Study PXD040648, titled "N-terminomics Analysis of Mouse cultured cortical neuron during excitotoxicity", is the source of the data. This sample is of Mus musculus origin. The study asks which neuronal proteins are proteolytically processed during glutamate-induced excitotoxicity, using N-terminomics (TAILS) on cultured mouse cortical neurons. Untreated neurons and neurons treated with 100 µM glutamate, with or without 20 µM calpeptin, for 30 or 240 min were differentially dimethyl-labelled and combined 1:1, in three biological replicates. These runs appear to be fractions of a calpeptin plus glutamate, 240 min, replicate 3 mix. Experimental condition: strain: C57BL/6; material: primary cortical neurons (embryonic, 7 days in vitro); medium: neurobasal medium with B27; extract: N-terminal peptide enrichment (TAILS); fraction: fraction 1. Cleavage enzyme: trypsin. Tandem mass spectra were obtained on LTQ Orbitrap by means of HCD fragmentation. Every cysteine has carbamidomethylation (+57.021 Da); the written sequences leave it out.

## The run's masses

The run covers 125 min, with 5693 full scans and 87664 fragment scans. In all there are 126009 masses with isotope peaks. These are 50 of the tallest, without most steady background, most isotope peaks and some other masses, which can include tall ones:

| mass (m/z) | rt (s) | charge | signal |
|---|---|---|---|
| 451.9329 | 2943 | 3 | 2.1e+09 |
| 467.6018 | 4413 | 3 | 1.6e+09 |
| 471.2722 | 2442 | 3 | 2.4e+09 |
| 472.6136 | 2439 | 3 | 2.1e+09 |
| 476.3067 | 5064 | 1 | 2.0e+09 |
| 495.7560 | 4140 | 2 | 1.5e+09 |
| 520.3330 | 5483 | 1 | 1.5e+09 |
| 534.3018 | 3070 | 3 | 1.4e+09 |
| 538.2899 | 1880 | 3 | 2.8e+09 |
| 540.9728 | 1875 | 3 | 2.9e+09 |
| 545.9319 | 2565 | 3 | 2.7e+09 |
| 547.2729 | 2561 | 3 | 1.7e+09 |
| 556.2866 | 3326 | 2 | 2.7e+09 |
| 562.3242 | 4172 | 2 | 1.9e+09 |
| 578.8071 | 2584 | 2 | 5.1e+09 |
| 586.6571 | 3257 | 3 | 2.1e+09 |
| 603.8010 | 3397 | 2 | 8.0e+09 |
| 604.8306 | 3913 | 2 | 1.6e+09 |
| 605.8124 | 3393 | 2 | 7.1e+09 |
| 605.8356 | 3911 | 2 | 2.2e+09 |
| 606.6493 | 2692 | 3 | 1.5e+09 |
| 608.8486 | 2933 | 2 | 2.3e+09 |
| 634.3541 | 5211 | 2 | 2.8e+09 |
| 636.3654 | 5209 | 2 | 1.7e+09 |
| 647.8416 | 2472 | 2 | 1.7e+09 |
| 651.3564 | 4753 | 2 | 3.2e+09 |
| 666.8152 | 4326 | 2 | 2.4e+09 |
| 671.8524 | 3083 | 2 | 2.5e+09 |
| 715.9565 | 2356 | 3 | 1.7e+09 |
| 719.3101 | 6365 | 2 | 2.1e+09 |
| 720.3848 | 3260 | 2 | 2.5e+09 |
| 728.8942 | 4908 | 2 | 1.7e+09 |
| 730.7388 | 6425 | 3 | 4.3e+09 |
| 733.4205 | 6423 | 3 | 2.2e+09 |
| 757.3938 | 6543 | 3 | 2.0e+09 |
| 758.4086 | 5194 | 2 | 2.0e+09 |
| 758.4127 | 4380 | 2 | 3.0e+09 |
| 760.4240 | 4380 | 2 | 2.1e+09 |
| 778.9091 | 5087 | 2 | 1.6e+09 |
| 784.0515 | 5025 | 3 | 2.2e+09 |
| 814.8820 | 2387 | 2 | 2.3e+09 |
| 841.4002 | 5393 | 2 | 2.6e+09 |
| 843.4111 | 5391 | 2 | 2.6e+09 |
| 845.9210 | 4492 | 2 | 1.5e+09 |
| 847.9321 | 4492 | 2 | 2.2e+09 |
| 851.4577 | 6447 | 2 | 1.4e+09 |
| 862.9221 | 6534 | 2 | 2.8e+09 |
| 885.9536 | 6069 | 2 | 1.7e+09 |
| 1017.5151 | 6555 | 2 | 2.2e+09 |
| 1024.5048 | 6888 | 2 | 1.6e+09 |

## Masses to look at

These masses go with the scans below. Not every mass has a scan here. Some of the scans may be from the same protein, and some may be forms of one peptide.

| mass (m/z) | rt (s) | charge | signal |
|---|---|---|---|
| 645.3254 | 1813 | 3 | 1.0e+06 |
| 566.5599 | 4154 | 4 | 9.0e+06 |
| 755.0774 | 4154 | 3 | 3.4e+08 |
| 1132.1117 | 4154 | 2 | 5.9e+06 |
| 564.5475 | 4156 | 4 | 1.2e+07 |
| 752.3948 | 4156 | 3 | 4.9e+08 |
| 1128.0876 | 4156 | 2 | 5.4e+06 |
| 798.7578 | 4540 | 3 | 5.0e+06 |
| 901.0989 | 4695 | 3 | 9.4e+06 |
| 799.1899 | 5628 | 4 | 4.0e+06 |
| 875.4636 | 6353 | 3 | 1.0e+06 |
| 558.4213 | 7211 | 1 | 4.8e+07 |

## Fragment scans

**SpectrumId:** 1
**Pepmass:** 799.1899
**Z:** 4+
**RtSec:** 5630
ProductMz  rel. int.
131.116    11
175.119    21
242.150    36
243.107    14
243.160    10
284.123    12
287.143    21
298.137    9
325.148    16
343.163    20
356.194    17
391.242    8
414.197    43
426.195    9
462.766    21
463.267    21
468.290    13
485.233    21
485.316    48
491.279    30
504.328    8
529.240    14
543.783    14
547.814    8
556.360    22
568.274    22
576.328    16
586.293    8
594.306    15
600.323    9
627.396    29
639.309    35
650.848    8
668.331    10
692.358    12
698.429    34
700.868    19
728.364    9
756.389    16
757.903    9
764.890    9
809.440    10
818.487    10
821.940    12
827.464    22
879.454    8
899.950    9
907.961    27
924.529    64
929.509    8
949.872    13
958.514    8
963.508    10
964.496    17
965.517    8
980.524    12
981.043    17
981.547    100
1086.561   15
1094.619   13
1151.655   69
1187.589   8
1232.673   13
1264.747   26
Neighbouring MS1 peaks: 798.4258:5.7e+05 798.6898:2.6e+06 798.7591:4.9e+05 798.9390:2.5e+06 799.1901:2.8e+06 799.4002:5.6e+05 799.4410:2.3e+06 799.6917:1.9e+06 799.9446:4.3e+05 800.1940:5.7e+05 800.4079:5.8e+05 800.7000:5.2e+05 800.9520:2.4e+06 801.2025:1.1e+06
What it could be:
1. (+28.03)-M(+15.99)LQNVTPHK(+28.03)LPGEGNAGLLGLGPEAAAPGK(+28.03)R: 0.40
Protein: Bromodomain-containing protein 2 (Brd2, Q7JJ13), if the peptide is right
What each peak is: 175.119 (y1), 485.316 (y4), 243.160 (y4^2), 556.360 (y5), 627.396 (y6), 698.429 (y7), 827.464 (y8), 924.529 (y9), 462.766 (y9^2), 981.547 (y10), 491.279 (y10^2), 1094.619 (y11), 547.814 (y11^2), 1151.655 (y12), 576.328 (y12^2), 1264.747 (y13), 980.524 (y21^2), 965.517 (b18^2), 468.290 (y4-17), 899.950 (b17-18^2), 242.150 (LQ internal), 243.107 (QN internal), 284.123 (PGE internal), 298.137 (PEA internal), 343.163 (EAAA internal), 356.194 (LQN internal), 391.242 (PHK(+28.03) internal), 504.328 (PHK(+28.03)L internal), 463.267 (y9^2 13C)

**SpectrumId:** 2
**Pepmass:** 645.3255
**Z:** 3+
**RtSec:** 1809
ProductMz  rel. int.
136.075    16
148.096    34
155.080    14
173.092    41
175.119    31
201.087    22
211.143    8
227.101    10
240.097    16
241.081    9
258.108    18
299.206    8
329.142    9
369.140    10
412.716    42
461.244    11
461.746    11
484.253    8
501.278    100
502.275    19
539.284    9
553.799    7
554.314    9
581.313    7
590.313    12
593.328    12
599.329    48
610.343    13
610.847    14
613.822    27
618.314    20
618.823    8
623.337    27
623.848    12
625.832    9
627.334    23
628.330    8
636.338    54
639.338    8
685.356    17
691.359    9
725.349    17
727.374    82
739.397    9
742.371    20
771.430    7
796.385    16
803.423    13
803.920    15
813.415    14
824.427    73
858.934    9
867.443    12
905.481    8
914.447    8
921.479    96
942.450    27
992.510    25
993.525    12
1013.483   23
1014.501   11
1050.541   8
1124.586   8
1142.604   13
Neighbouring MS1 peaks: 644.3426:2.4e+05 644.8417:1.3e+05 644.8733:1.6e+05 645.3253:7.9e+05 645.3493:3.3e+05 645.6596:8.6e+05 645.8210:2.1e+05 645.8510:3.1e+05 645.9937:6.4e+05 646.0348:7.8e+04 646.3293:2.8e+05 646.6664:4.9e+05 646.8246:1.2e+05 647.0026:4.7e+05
What it could be:
1. AEQEQEAK(+28.03)APPPEPGATR: 0.85
Protein: Ran-binding protein 3 (Ranbp3, Q9CT10)
What each peak is: 175.119 (y1), 501.278 (y5), 727.374 (y7), 824.427 (y8), 412.716 (y8^2), 921.479 (y9), 461.244 (y9^2), 992.510 (y10), 610.343 (y12^2), 803.423 (y15^2), 867.443 (y16^2), 201.087 (b2), 329.142 (b3), 942.450 (b8), 1013.483 (b9), 484.253 (y5-17), 858.934 (y16-17^2), 173.092 (a2), 155.080 (PG internal), 227.101 (PE internal), 240.097 (EQ-18 internal), 258.108 (EQ internal), 299.206 (AK(+28.03)A internal), 461.746 (y9^2 13C), 610.847 (y12^2 13C), 803.920 (y15^2 13C)

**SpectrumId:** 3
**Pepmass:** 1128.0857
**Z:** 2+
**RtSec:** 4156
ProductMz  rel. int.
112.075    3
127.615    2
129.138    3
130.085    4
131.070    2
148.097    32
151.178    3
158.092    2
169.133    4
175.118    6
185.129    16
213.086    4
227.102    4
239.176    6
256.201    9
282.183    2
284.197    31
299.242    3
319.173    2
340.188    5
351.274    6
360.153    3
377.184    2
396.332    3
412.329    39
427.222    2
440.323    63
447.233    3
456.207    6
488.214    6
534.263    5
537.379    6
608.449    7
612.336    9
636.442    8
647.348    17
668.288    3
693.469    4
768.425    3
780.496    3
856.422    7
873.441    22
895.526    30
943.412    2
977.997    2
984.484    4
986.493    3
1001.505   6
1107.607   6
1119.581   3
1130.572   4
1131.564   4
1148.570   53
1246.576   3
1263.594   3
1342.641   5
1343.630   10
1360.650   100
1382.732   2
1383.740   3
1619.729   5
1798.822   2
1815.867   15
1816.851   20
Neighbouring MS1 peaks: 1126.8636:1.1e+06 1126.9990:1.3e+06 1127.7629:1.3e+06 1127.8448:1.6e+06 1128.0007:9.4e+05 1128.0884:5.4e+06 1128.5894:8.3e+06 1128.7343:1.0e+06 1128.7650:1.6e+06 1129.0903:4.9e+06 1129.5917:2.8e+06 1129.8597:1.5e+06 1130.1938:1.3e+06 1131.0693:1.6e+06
What it could be:
1. (+28.03)-VGVK(+28.03)PVGSDPDFQPELSGAGSR: 0.90
Protein: Thioredoxin-like protein 1 (Txnl1, Q8CDN6)
What each peak is: 175.118 (y1), 319.173 (y3), 447.233 (y5), 534.263 (y6), 647.348 (y7), 873.441 (y9), 1001.505 (y10), 1148.570 (y11), 1263.594 (y12), 1360.650 (y13), 1619.729 (y16), 1815.867 (y18), 986.493 (y19^2), 185.129 (b2), 284.197 (b3), 440.323 (b4), 537.379 (b5), 636.442 (b6), 693.469 (b7), 780.496 (b8), 895.526 (b9), 1107.607 (b11), 1382.732 (b13), 158.092 (y1-17), 856.422 (y9-17), 984.484 (y10-17), 1246.576 (y12-17), 1342.641 (y13-18), 1343.630 (y13-17), 1798.822 (y18-17), 256.201 (a3), 412.329 (a4), 608.449 (a6), 1119.581 (precursor-17^2), 213.086 (DP internal), 227.102 (PE internal), 340.188 (PEL internal), 360.153 (PDF internal), 427.222 (PELS internal), 456.207 (PVGSD internal), 488.214 (PDFQ internal), 1383.740 (b13 13C)

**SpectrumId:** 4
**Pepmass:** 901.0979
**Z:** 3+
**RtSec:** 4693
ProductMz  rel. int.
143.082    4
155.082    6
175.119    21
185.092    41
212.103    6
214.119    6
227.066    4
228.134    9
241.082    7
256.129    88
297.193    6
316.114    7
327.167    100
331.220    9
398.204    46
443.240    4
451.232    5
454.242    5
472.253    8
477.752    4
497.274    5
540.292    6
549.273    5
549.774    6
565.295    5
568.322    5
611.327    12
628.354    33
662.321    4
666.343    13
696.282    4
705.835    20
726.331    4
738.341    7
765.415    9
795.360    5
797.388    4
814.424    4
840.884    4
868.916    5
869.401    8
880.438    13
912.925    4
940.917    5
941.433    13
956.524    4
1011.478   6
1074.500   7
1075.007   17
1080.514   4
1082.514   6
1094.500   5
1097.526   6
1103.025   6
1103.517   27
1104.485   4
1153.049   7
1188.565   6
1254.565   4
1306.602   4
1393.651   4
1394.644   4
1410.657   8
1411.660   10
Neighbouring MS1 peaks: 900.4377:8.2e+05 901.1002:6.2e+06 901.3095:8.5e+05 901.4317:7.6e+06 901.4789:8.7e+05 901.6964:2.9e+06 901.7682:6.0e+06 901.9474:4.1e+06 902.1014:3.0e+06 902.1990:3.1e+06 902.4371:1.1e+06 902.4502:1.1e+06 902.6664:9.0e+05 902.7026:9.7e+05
What it could be:
1. (+42.01)-AAAAAVGPGLGSGPGDSPEGPEADAPERR: 0.99
Protein: Vacuolar protein sorting-associated protein 51 homolog (Vps51, Q3UVL4)
What each peak is: 175.119 (y1), 331.220 (y2), 628.354 (y5), 814.424 (y7), 1097.526 (y10), 549.273 (y10^2), 662.321 (y12^2), 1410.657 (y13), 705.835 (y13^2), 940.917 (y19^2), 1074.500 (y22^2), 1103.025 (y23^2), 185.092 (b2), 256.129 (b3), 327.167 (b4), 398.204 (b5), 497.274 (b6), 443.240 (y3-17), 540.292 (y4-17), 611.327 (y5-17), 797.388 (y7-17), 1080.514 (y10-17), 1306.602 (y12-17), 1393.651 (y13-17), 1094.500 (y23-17^2), 228.134 (a3), 143.082 (AA internal), 155.082 (GP internal), 212.103 (GPG internal), 214.119 (AAA internal), 316.114 (EAD internal), 454.242 (APER internal), 549.774 (y10^2 13C), 1075.007 (y22^2 13C), 1394.644 (y13-17 13C), 1411.660 (y13 13C)

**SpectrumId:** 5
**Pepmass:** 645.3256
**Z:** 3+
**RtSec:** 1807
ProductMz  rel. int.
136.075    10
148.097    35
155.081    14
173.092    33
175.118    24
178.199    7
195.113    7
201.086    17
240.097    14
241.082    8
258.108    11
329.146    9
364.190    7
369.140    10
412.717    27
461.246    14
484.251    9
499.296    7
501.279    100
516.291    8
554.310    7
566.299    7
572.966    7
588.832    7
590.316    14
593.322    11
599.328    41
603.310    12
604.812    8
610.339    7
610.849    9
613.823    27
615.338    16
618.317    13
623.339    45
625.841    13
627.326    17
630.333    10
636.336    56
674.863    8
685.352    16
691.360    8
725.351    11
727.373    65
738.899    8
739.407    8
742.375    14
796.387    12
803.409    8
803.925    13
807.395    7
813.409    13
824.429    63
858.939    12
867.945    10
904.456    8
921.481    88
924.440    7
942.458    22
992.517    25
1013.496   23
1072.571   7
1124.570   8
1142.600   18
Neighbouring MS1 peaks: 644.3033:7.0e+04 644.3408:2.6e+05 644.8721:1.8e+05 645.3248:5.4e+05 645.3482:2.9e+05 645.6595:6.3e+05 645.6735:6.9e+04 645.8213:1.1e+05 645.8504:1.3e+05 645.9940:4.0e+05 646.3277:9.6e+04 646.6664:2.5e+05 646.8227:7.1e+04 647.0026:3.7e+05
The same precursor as scan 2 and at about the same time. Shared peaks include that scan's y7, y8, y8^2, y9, y9^2, y10, y12^2 and y15^2.
What it could be:
1. AEQEQEAK(+28.03)APPPEPGATR: 0.85
Protein: Ran-binding protein 3 (Ranbp3, Q9CT10)
What each peak is: 175.118 (y1), 501.279 (y5), 630.333 (y6), 727.373 (y7), 364.190 (y7^2), 824.429 (y8), 412.717 (y8^2), 921.481 (y9), 461.246 (y9^2), 992.517 (y10), 610.339 (y12^2), 674.863 (y13^2), 738.899 (y14^2), 803.409 (y15^2), 201.086 (b2), 329.146 (b3), 942.458 (b8), 1013.496 (b9), 484.251 (y5-17), 807.395 (y8-17), 904.456 (y9-17), 858.939 (y16-17^2), 924.440 (b8-18), 173.092 (a2), 155.081 (PG internal), 195.113 (PP internal), 240.097 (EQ-18 internal), 258.108 (EQ internal), 739.407 (y14^2 13C)

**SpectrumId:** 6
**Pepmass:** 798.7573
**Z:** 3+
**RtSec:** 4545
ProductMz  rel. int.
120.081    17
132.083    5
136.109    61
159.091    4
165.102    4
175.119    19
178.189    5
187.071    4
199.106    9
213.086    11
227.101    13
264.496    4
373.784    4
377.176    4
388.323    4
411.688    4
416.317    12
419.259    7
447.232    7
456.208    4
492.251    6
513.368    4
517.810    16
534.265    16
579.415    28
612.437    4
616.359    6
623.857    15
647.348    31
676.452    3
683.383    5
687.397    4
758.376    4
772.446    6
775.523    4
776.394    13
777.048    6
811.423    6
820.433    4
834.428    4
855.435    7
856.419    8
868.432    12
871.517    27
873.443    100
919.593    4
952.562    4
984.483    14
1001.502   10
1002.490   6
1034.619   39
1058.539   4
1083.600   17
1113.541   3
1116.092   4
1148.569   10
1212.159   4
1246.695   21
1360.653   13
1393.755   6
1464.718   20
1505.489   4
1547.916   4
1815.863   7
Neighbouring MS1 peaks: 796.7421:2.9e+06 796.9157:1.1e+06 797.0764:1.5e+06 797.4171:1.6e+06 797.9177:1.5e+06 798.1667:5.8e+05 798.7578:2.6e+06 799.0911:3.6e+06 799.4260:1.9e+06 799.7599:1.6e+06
Relative to scan 3, this peptide measures about 139.09 Da heavier. Shared peaks include that scan's y5, y6, y7, y9, y10, y11, y13 and y18. Moved by the same mass: scan 3's b4 to 579.415 (b5 here), b8 to 919.593 (b9 here), b9 to 1034.619 (b10 here), b11 to 1246.695 (b12 here).
What it could be:
1. (+32.06)-MVGVK(+32.06)PVGSDPDFQPELSGAGSR: 0.90
Protein: Thioredoxin-like protein 1 (Txnl1, Q8CDN6)
What each peak is: 175.119 (y1), 447.232 (y5), 534.265 (y6), 647.348 (y7), 776.394 (y8), 873.443 (y9), 1001.502 (y10), 1148.569 (y11), 1360.653 (y13), 1815.863 (y18), 1116.092 (y22^2), 419.259 (b4), 579.415 (b5), 919.593 (b9), 1034.619 (b10), 517.810 (b10^2), 1246.695 (b12), 623.857 (b12^2), 1393.755 (b13), 758.376 (y8-18), 855.435 (y9-18), 856.419 (y9-17), 984.483 (y10-17), 492.251 (y10-18^2), 1058.539 (b21-17^2), 136.109 (a1), 199.106 (PE-28 internal), 213.086 (DP internal), 227.101 (PE internal), 416.317 (VGVK(+32.06) internal), 456.208 (PVGSD internal), 120.081 (immonium F)

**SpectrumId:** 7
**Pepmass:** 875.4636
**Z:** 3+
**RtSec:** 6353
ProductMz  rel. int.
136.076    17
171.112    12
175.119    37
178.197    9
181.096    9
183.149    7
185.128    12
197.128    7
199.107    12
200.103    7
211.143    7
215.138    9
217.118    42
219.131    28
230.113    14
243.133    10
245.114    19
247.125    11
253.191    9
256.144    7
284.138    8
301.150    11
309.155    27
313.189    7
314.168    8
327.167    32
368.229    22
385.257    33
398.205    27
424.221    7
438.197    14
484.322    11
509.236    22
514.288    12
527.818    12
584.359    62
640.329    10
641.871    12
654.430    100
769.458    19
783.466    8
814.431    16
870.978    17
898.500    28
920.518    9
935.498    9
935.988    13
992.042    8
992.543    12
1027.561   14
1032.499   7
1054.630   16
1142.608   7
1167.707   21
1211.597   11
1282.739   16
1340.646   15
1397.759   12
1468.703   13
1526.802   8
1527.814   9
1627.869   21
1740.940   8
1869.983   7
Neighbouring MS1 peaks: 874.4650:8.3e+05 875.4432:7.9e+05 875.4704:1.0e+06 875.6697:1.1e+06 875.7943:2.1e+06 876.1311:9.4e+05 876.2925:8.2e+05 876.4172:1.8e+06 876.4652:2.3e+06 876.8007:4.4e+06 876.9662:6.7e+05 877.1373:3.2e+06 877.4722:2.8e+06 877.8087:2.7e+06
What it could be:
1. (+28.03)-SEPTQALELTEDDIK(+28.03)EDGIVPLR: 0.90
Protein: Thioredoxin-like protein 1 (Txnl1, Q8CDN6)
What each peak is: 175.119 (y1), 385.257 (y3), 484.322 (y4), 654.430 (y6), 769.458 (y7), 898.500 (y8), 1054.630 (y9), 527.818 (y9^2), 1167.707 (y10), 584.359 (y10^2), 1282.739 (y11), 641.871 (y11^2), 1397.759 (y12), 1526.802 (y13), 1627.869 (y14), 814.431 (y14^2), 1740.940 (y15), 870.978 (y15^2), 1869.983 (y16), 935.498 (y16^2), 992.042 (y17^2), 1027.561 (y18^2), 245.114 (b2), 368.229 (y3-17), 217.118 (a2), 314.168 (a3), 171.112 (GI internal), 181.096 (PT-18 internal), 183.149 (PL-28 internal), 185.128 (AL internal), 197.128 (VP internal), 199.107 (PT internal), 200.103 (QA internal), 211.143 (PL internal), 215.138 (LT internal), 230.113 (TQ internal), 243.133 (LE internal), 301.150 (TQA internal), 309.155 (PTQ-18 internal), 313.189 (QAL internal), 327.167 (PTQ internal), 398.205 (PTQA internal), 514.288 (DIK(+28.03)E internal), 640.329 (PTQALE internal), 992.543 (y17^2 13C), 1527.814 (y13 13C)

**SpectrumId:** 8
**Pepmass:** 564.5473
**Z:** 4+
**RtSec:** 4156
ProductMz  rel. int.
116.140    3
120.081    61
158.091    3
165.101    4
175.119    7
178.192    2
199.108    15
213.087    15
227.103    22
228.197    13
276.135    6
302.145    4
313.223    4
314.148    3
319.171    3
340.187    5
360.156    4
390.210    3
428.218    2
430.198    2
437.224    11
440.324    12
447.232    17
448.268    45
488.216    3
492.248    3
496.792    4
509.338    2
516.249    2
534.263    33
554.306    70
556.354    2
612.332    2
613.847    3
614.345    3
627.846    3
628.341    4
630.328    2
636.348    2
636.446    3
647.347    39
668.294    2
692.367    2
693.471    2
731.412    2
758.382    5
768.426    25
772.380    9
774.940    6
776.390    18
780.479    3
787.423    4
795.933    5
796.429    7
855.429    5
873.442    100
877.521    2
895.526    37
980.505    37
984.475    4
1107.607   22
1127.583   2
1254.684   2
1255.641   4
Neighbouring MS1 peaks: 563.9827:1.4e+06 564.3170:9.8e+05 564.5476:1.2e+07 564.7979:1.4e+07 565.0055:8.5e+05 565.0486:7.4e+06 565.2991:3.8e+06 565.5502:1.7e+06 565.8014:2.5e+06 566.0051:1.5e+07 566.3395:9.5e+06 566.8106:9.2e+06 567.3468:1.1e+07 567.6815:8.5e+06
The same neutral mass as scan 3, in a different charge state and at about the same time. Shared peaks include scan 3's b9, b11, y1, y3, y5, y6, y7 and y9.
What it could be:
1. (+28.03)-VGVK(+28.03)PVGSDPDFQPELSGAGSR: 0.90
Protein: Thioredoxin-like protein 1 (Txnl1, Q8CDN6)
What each peak is: 175.119 (y1), 319.171 (y3), 390.210 (y4), 447.232 (y5), 534.263 (y6), 647.347 (y7), 776.390 (y8), 873.442 (y9), 437.224 (y9^2), 440.324 (b4), 636.446 (b6), 693.471 (b7), 895.526 (b9), 448.268 (b9^2), 496.792 (b10^2), 1107.607 (b11), 554.306 (b11^2), 1254.684 (b12), 627.846 (b12^2), 158.091 (y1-17), 302.145 (y3-17), 516.249 (y6-18), 758.382 (y8-18), 855.429 (y9-18), 428.218 (y9-18^2), 984.475 (y10-17), 492.248 (y10-18^2), 877.521 (b9-18), 199.108 (PE-28 internal), 213.087 (DP internal), 227.103 (PE internal), 276.135 (FQ internal), 313.223 (GVK(+28.03) internal), 340.187 (PEL internal), 360.156 (PDF internal), 488.216 (PDFQ internal), 120.081 (immonium F)

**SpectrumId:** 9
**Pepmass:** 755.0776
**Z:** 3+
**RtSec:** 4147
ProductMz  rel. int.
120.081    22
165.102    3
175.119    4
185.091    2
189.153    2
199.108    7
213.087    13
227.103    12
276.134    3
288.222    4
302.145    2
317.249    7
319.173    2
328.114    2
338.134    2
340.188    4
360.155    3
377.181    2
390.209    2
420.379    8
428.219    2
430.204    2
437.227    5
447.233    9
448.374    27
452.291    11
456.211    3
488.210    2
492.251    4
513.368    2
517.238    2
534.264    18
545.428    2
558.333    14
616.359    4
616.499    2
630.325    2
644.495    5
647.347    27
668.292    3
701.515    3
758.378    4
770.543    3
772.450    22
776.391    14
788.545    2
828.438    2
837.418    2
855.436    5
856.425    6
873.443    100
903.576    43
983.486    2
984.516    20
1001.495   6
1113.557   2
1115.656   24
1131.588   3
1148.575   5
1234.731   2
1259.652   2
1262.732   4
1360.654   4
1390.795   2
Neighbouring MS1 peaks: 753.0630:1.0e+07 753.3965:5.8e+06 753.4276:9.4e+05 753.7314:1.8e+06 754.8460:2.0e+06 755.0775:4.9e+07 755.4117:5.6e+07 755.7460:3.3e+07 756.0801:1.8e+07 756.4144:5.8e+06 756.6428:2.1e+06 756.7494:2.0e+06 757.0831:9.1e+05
Relative to scan 6, this peptide measures about 131.04 Da lighter. Recurring here: that scan's y5, y6, y7, y8, y9, y10, y11 and y13. Shifted by that mass, divided by the ion's charge: scan 6's b4 to 288.222 (b3 here), b5 to 448.374 (b4 here), b9 to 788.545 (b8 here), b10 to 903.576 (b9 here), b10^2 to 452.291 (b9^2 here).
What it could be:
1. (+32.06)-VGVK(+32.06)PVGSDPDFQPELSGAGSR: 0.90
Protein: Thioredoxin-like protein 1 (Txnl1, Q8CDN6)
What each peak is: 175.119 (y1), 319.173 (y3), 390.209 (y4), 447.233 (y5), 534.264 (y6), 647.347 (y7), 776.391 (y8), 873.443 (y9), 437.227 (y9^2), 1001.495 (y10), 1148.575 (y11), 1360.654 (y13), 189.153 (b2), 288.222 (b3), 448.374 (b4), 545.428 (b5), 644.495 (b6), 701.515 (b7), 788.545 (b8), 903.576 (b9), 452.291 (b9^2), 1115.656 (b11), 558.333 (b11^2), 1262.732 (b12), 1390.795 (b13), 302.145 (y3-17), 430.204 (y5-17), 517.238 (y6-17), 630.325 (y7-17), 758.378 (y8-18), 855.436 (y9-18), 856.425 (y9-17), 428.219 (y9-18^2), 983.486 (y10-18), 492.251 (y10-18^2), 770.543 (b8-18), 420.379 (a4), 616.499 (a6), 1234.731 (a12), 185.091 (DP-28 internal), 199.108 (PE-28 internal), 213.087 (DP internal), 227.103 (PE internal), 276.134 (FQ internal), 317.249 (GVK(+32.06) internal), 328.114 (DPD internal), 340.188 (PEL internal), 360.155 (PDF internal), 456.211 (PVGSD internal), 120.081 (immonium F)

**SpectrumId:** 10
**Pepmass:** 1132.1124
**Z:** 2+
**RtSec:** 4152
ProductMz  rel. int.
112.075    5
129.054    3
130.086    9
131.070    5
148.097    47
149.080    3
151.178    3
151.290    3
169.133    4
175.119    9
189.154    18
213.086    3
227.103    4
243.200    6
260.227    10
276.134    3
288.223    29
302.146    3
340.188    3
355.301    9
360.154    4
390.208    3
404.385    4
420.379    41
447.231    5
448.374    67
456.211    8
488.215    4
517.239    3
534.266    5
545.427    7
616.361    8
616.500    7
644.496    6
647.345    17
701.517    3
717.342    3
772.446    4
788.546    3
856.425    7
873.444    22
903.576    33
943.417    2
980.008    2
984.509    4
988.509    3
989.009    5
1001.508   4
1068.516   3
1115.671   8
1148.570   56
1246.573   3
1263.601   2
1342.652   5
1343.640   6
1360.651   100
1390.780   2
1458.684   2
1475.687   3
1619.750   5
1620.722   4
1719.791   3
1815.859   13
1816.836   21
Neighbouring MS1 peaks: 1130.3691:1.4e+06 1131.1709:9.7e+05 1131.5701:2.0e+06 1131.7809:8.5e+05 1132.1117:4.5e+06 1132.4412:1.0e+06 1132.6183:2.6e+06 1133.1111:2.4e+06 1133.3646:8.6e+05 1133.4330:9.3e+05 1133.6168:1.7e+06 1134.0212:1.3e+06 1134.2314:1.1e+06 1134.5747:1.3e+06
Same neutral mass as scan 9, in a different charge state and at about the same time. Recurring here: scan 9's y4, y5, y6, y7, y9, y10, y11 and y13.
What it could be:
1. (+32.06)-VGVK(+32.06)PVGSDPDFQPELSGAGSR: 0.90
Protein: Thioredoxin-like protein 1 (Txnl1, Q8CDN6)
What each peak is: 175.119 (y1), 390.208 (y4), 447.231 (y5), 534.266 (y6), 647.345 (y7), 873.444 (y9), 1001.508 (y10), 1148.570 (y11), 1263.601 (y12), 1360.651 (y13), 1475.687 (y14), 1619.750 (y16), 1815.859 (y18), 988.509 (y19^2), 189.154 (b2), 288.223 (b3), 448.374 (b4), 545.427 (b5), 644.496 (b6), 701.517 (b7), 788.546 (b8), 903.576 (b9), 1115.671 (b11), 1390.780 (b13), 302.146 (y3-17), 517.239 (y6-17), 856.425 (y9-17), 1246.573 (y12-17), 1342.652 (y13-18), 1343.640 (y13-17), 260.227 (a3), 420.379 (a4), 616.500 (a6), 213.086 (DP internal), 227.103 (PE internal), 276.134 (FQ internal), 340.188 (PEL internal), 360.154 (PDF internal), 456.211 (PVGSD internal), 488.215 (PDFQ internal), 989.009 (y19^2 13C)

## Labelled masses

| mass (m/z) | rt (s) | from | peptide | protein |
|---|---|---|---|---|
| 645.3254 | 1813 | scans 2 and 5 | AEQEQEAK(+28.03)APPPEPGATR | Ranbp3 |
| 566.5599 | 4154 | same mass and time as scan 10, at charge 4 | (+32.06)-VGVK(+32.06)PVGSDPDFQPELSGAGSR | Txnl1 |
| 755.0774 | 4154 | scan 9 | (+32.06)-VGVK(+32.06)PVGSDPDFQPELSGAGSR | Txnl1 |
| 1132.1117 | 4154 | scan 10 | (+32.06)-VGVK(+32.06)PVGSDPDFQPELSGAGSR | Txnl1 |
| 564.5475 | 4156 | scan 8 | (+28.03)-VGVK(+28.03)PVGSDPDFQPELSGAGSR | Txnl1 |
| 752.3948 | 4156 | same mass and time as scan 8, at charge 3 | (+28.03)-VGVK(+28.03)PVGSDPDFQPELSGAGSR | Txnl1 |
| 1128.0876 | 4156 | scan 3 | (+28.03)-VGVK(+28.03)PVGSDPDFQPELSGAGSR | Txnl1 |
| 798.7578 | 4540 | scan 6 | (+32.06)-MVGVK(+32.06)PVGSDPDFQPELSGAGSR | Txnl1 |
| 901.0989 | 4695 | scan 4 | (+42.01)-AAAAAVGPGLGSGPGDSPEGPEADAPERR | Vps51 |
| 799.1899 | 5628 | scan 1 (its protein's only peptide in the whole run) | (+28.03)-M(+15.99)LQNVTPHK(+28.03)LPGEGNAGLLGLGPEAAAPGK(+28.03)R (only a guess) | Brd2, if the peptide is right (rests on one peptide) |
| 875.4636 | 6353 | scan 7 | (+28.03)-SEPTQALELTEDDIK(+28.03)EDGIVPLR | Txnl1 |
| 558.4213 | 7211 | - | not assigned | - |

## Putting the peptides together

- Scans 3, 6, 7, 8, 9 and 10: 3 peptides of Thioredoxin-like protein 1 (Txnl1, Q8CDN6). These scans cover residues 1-23 and 212-234 of its 289 residues.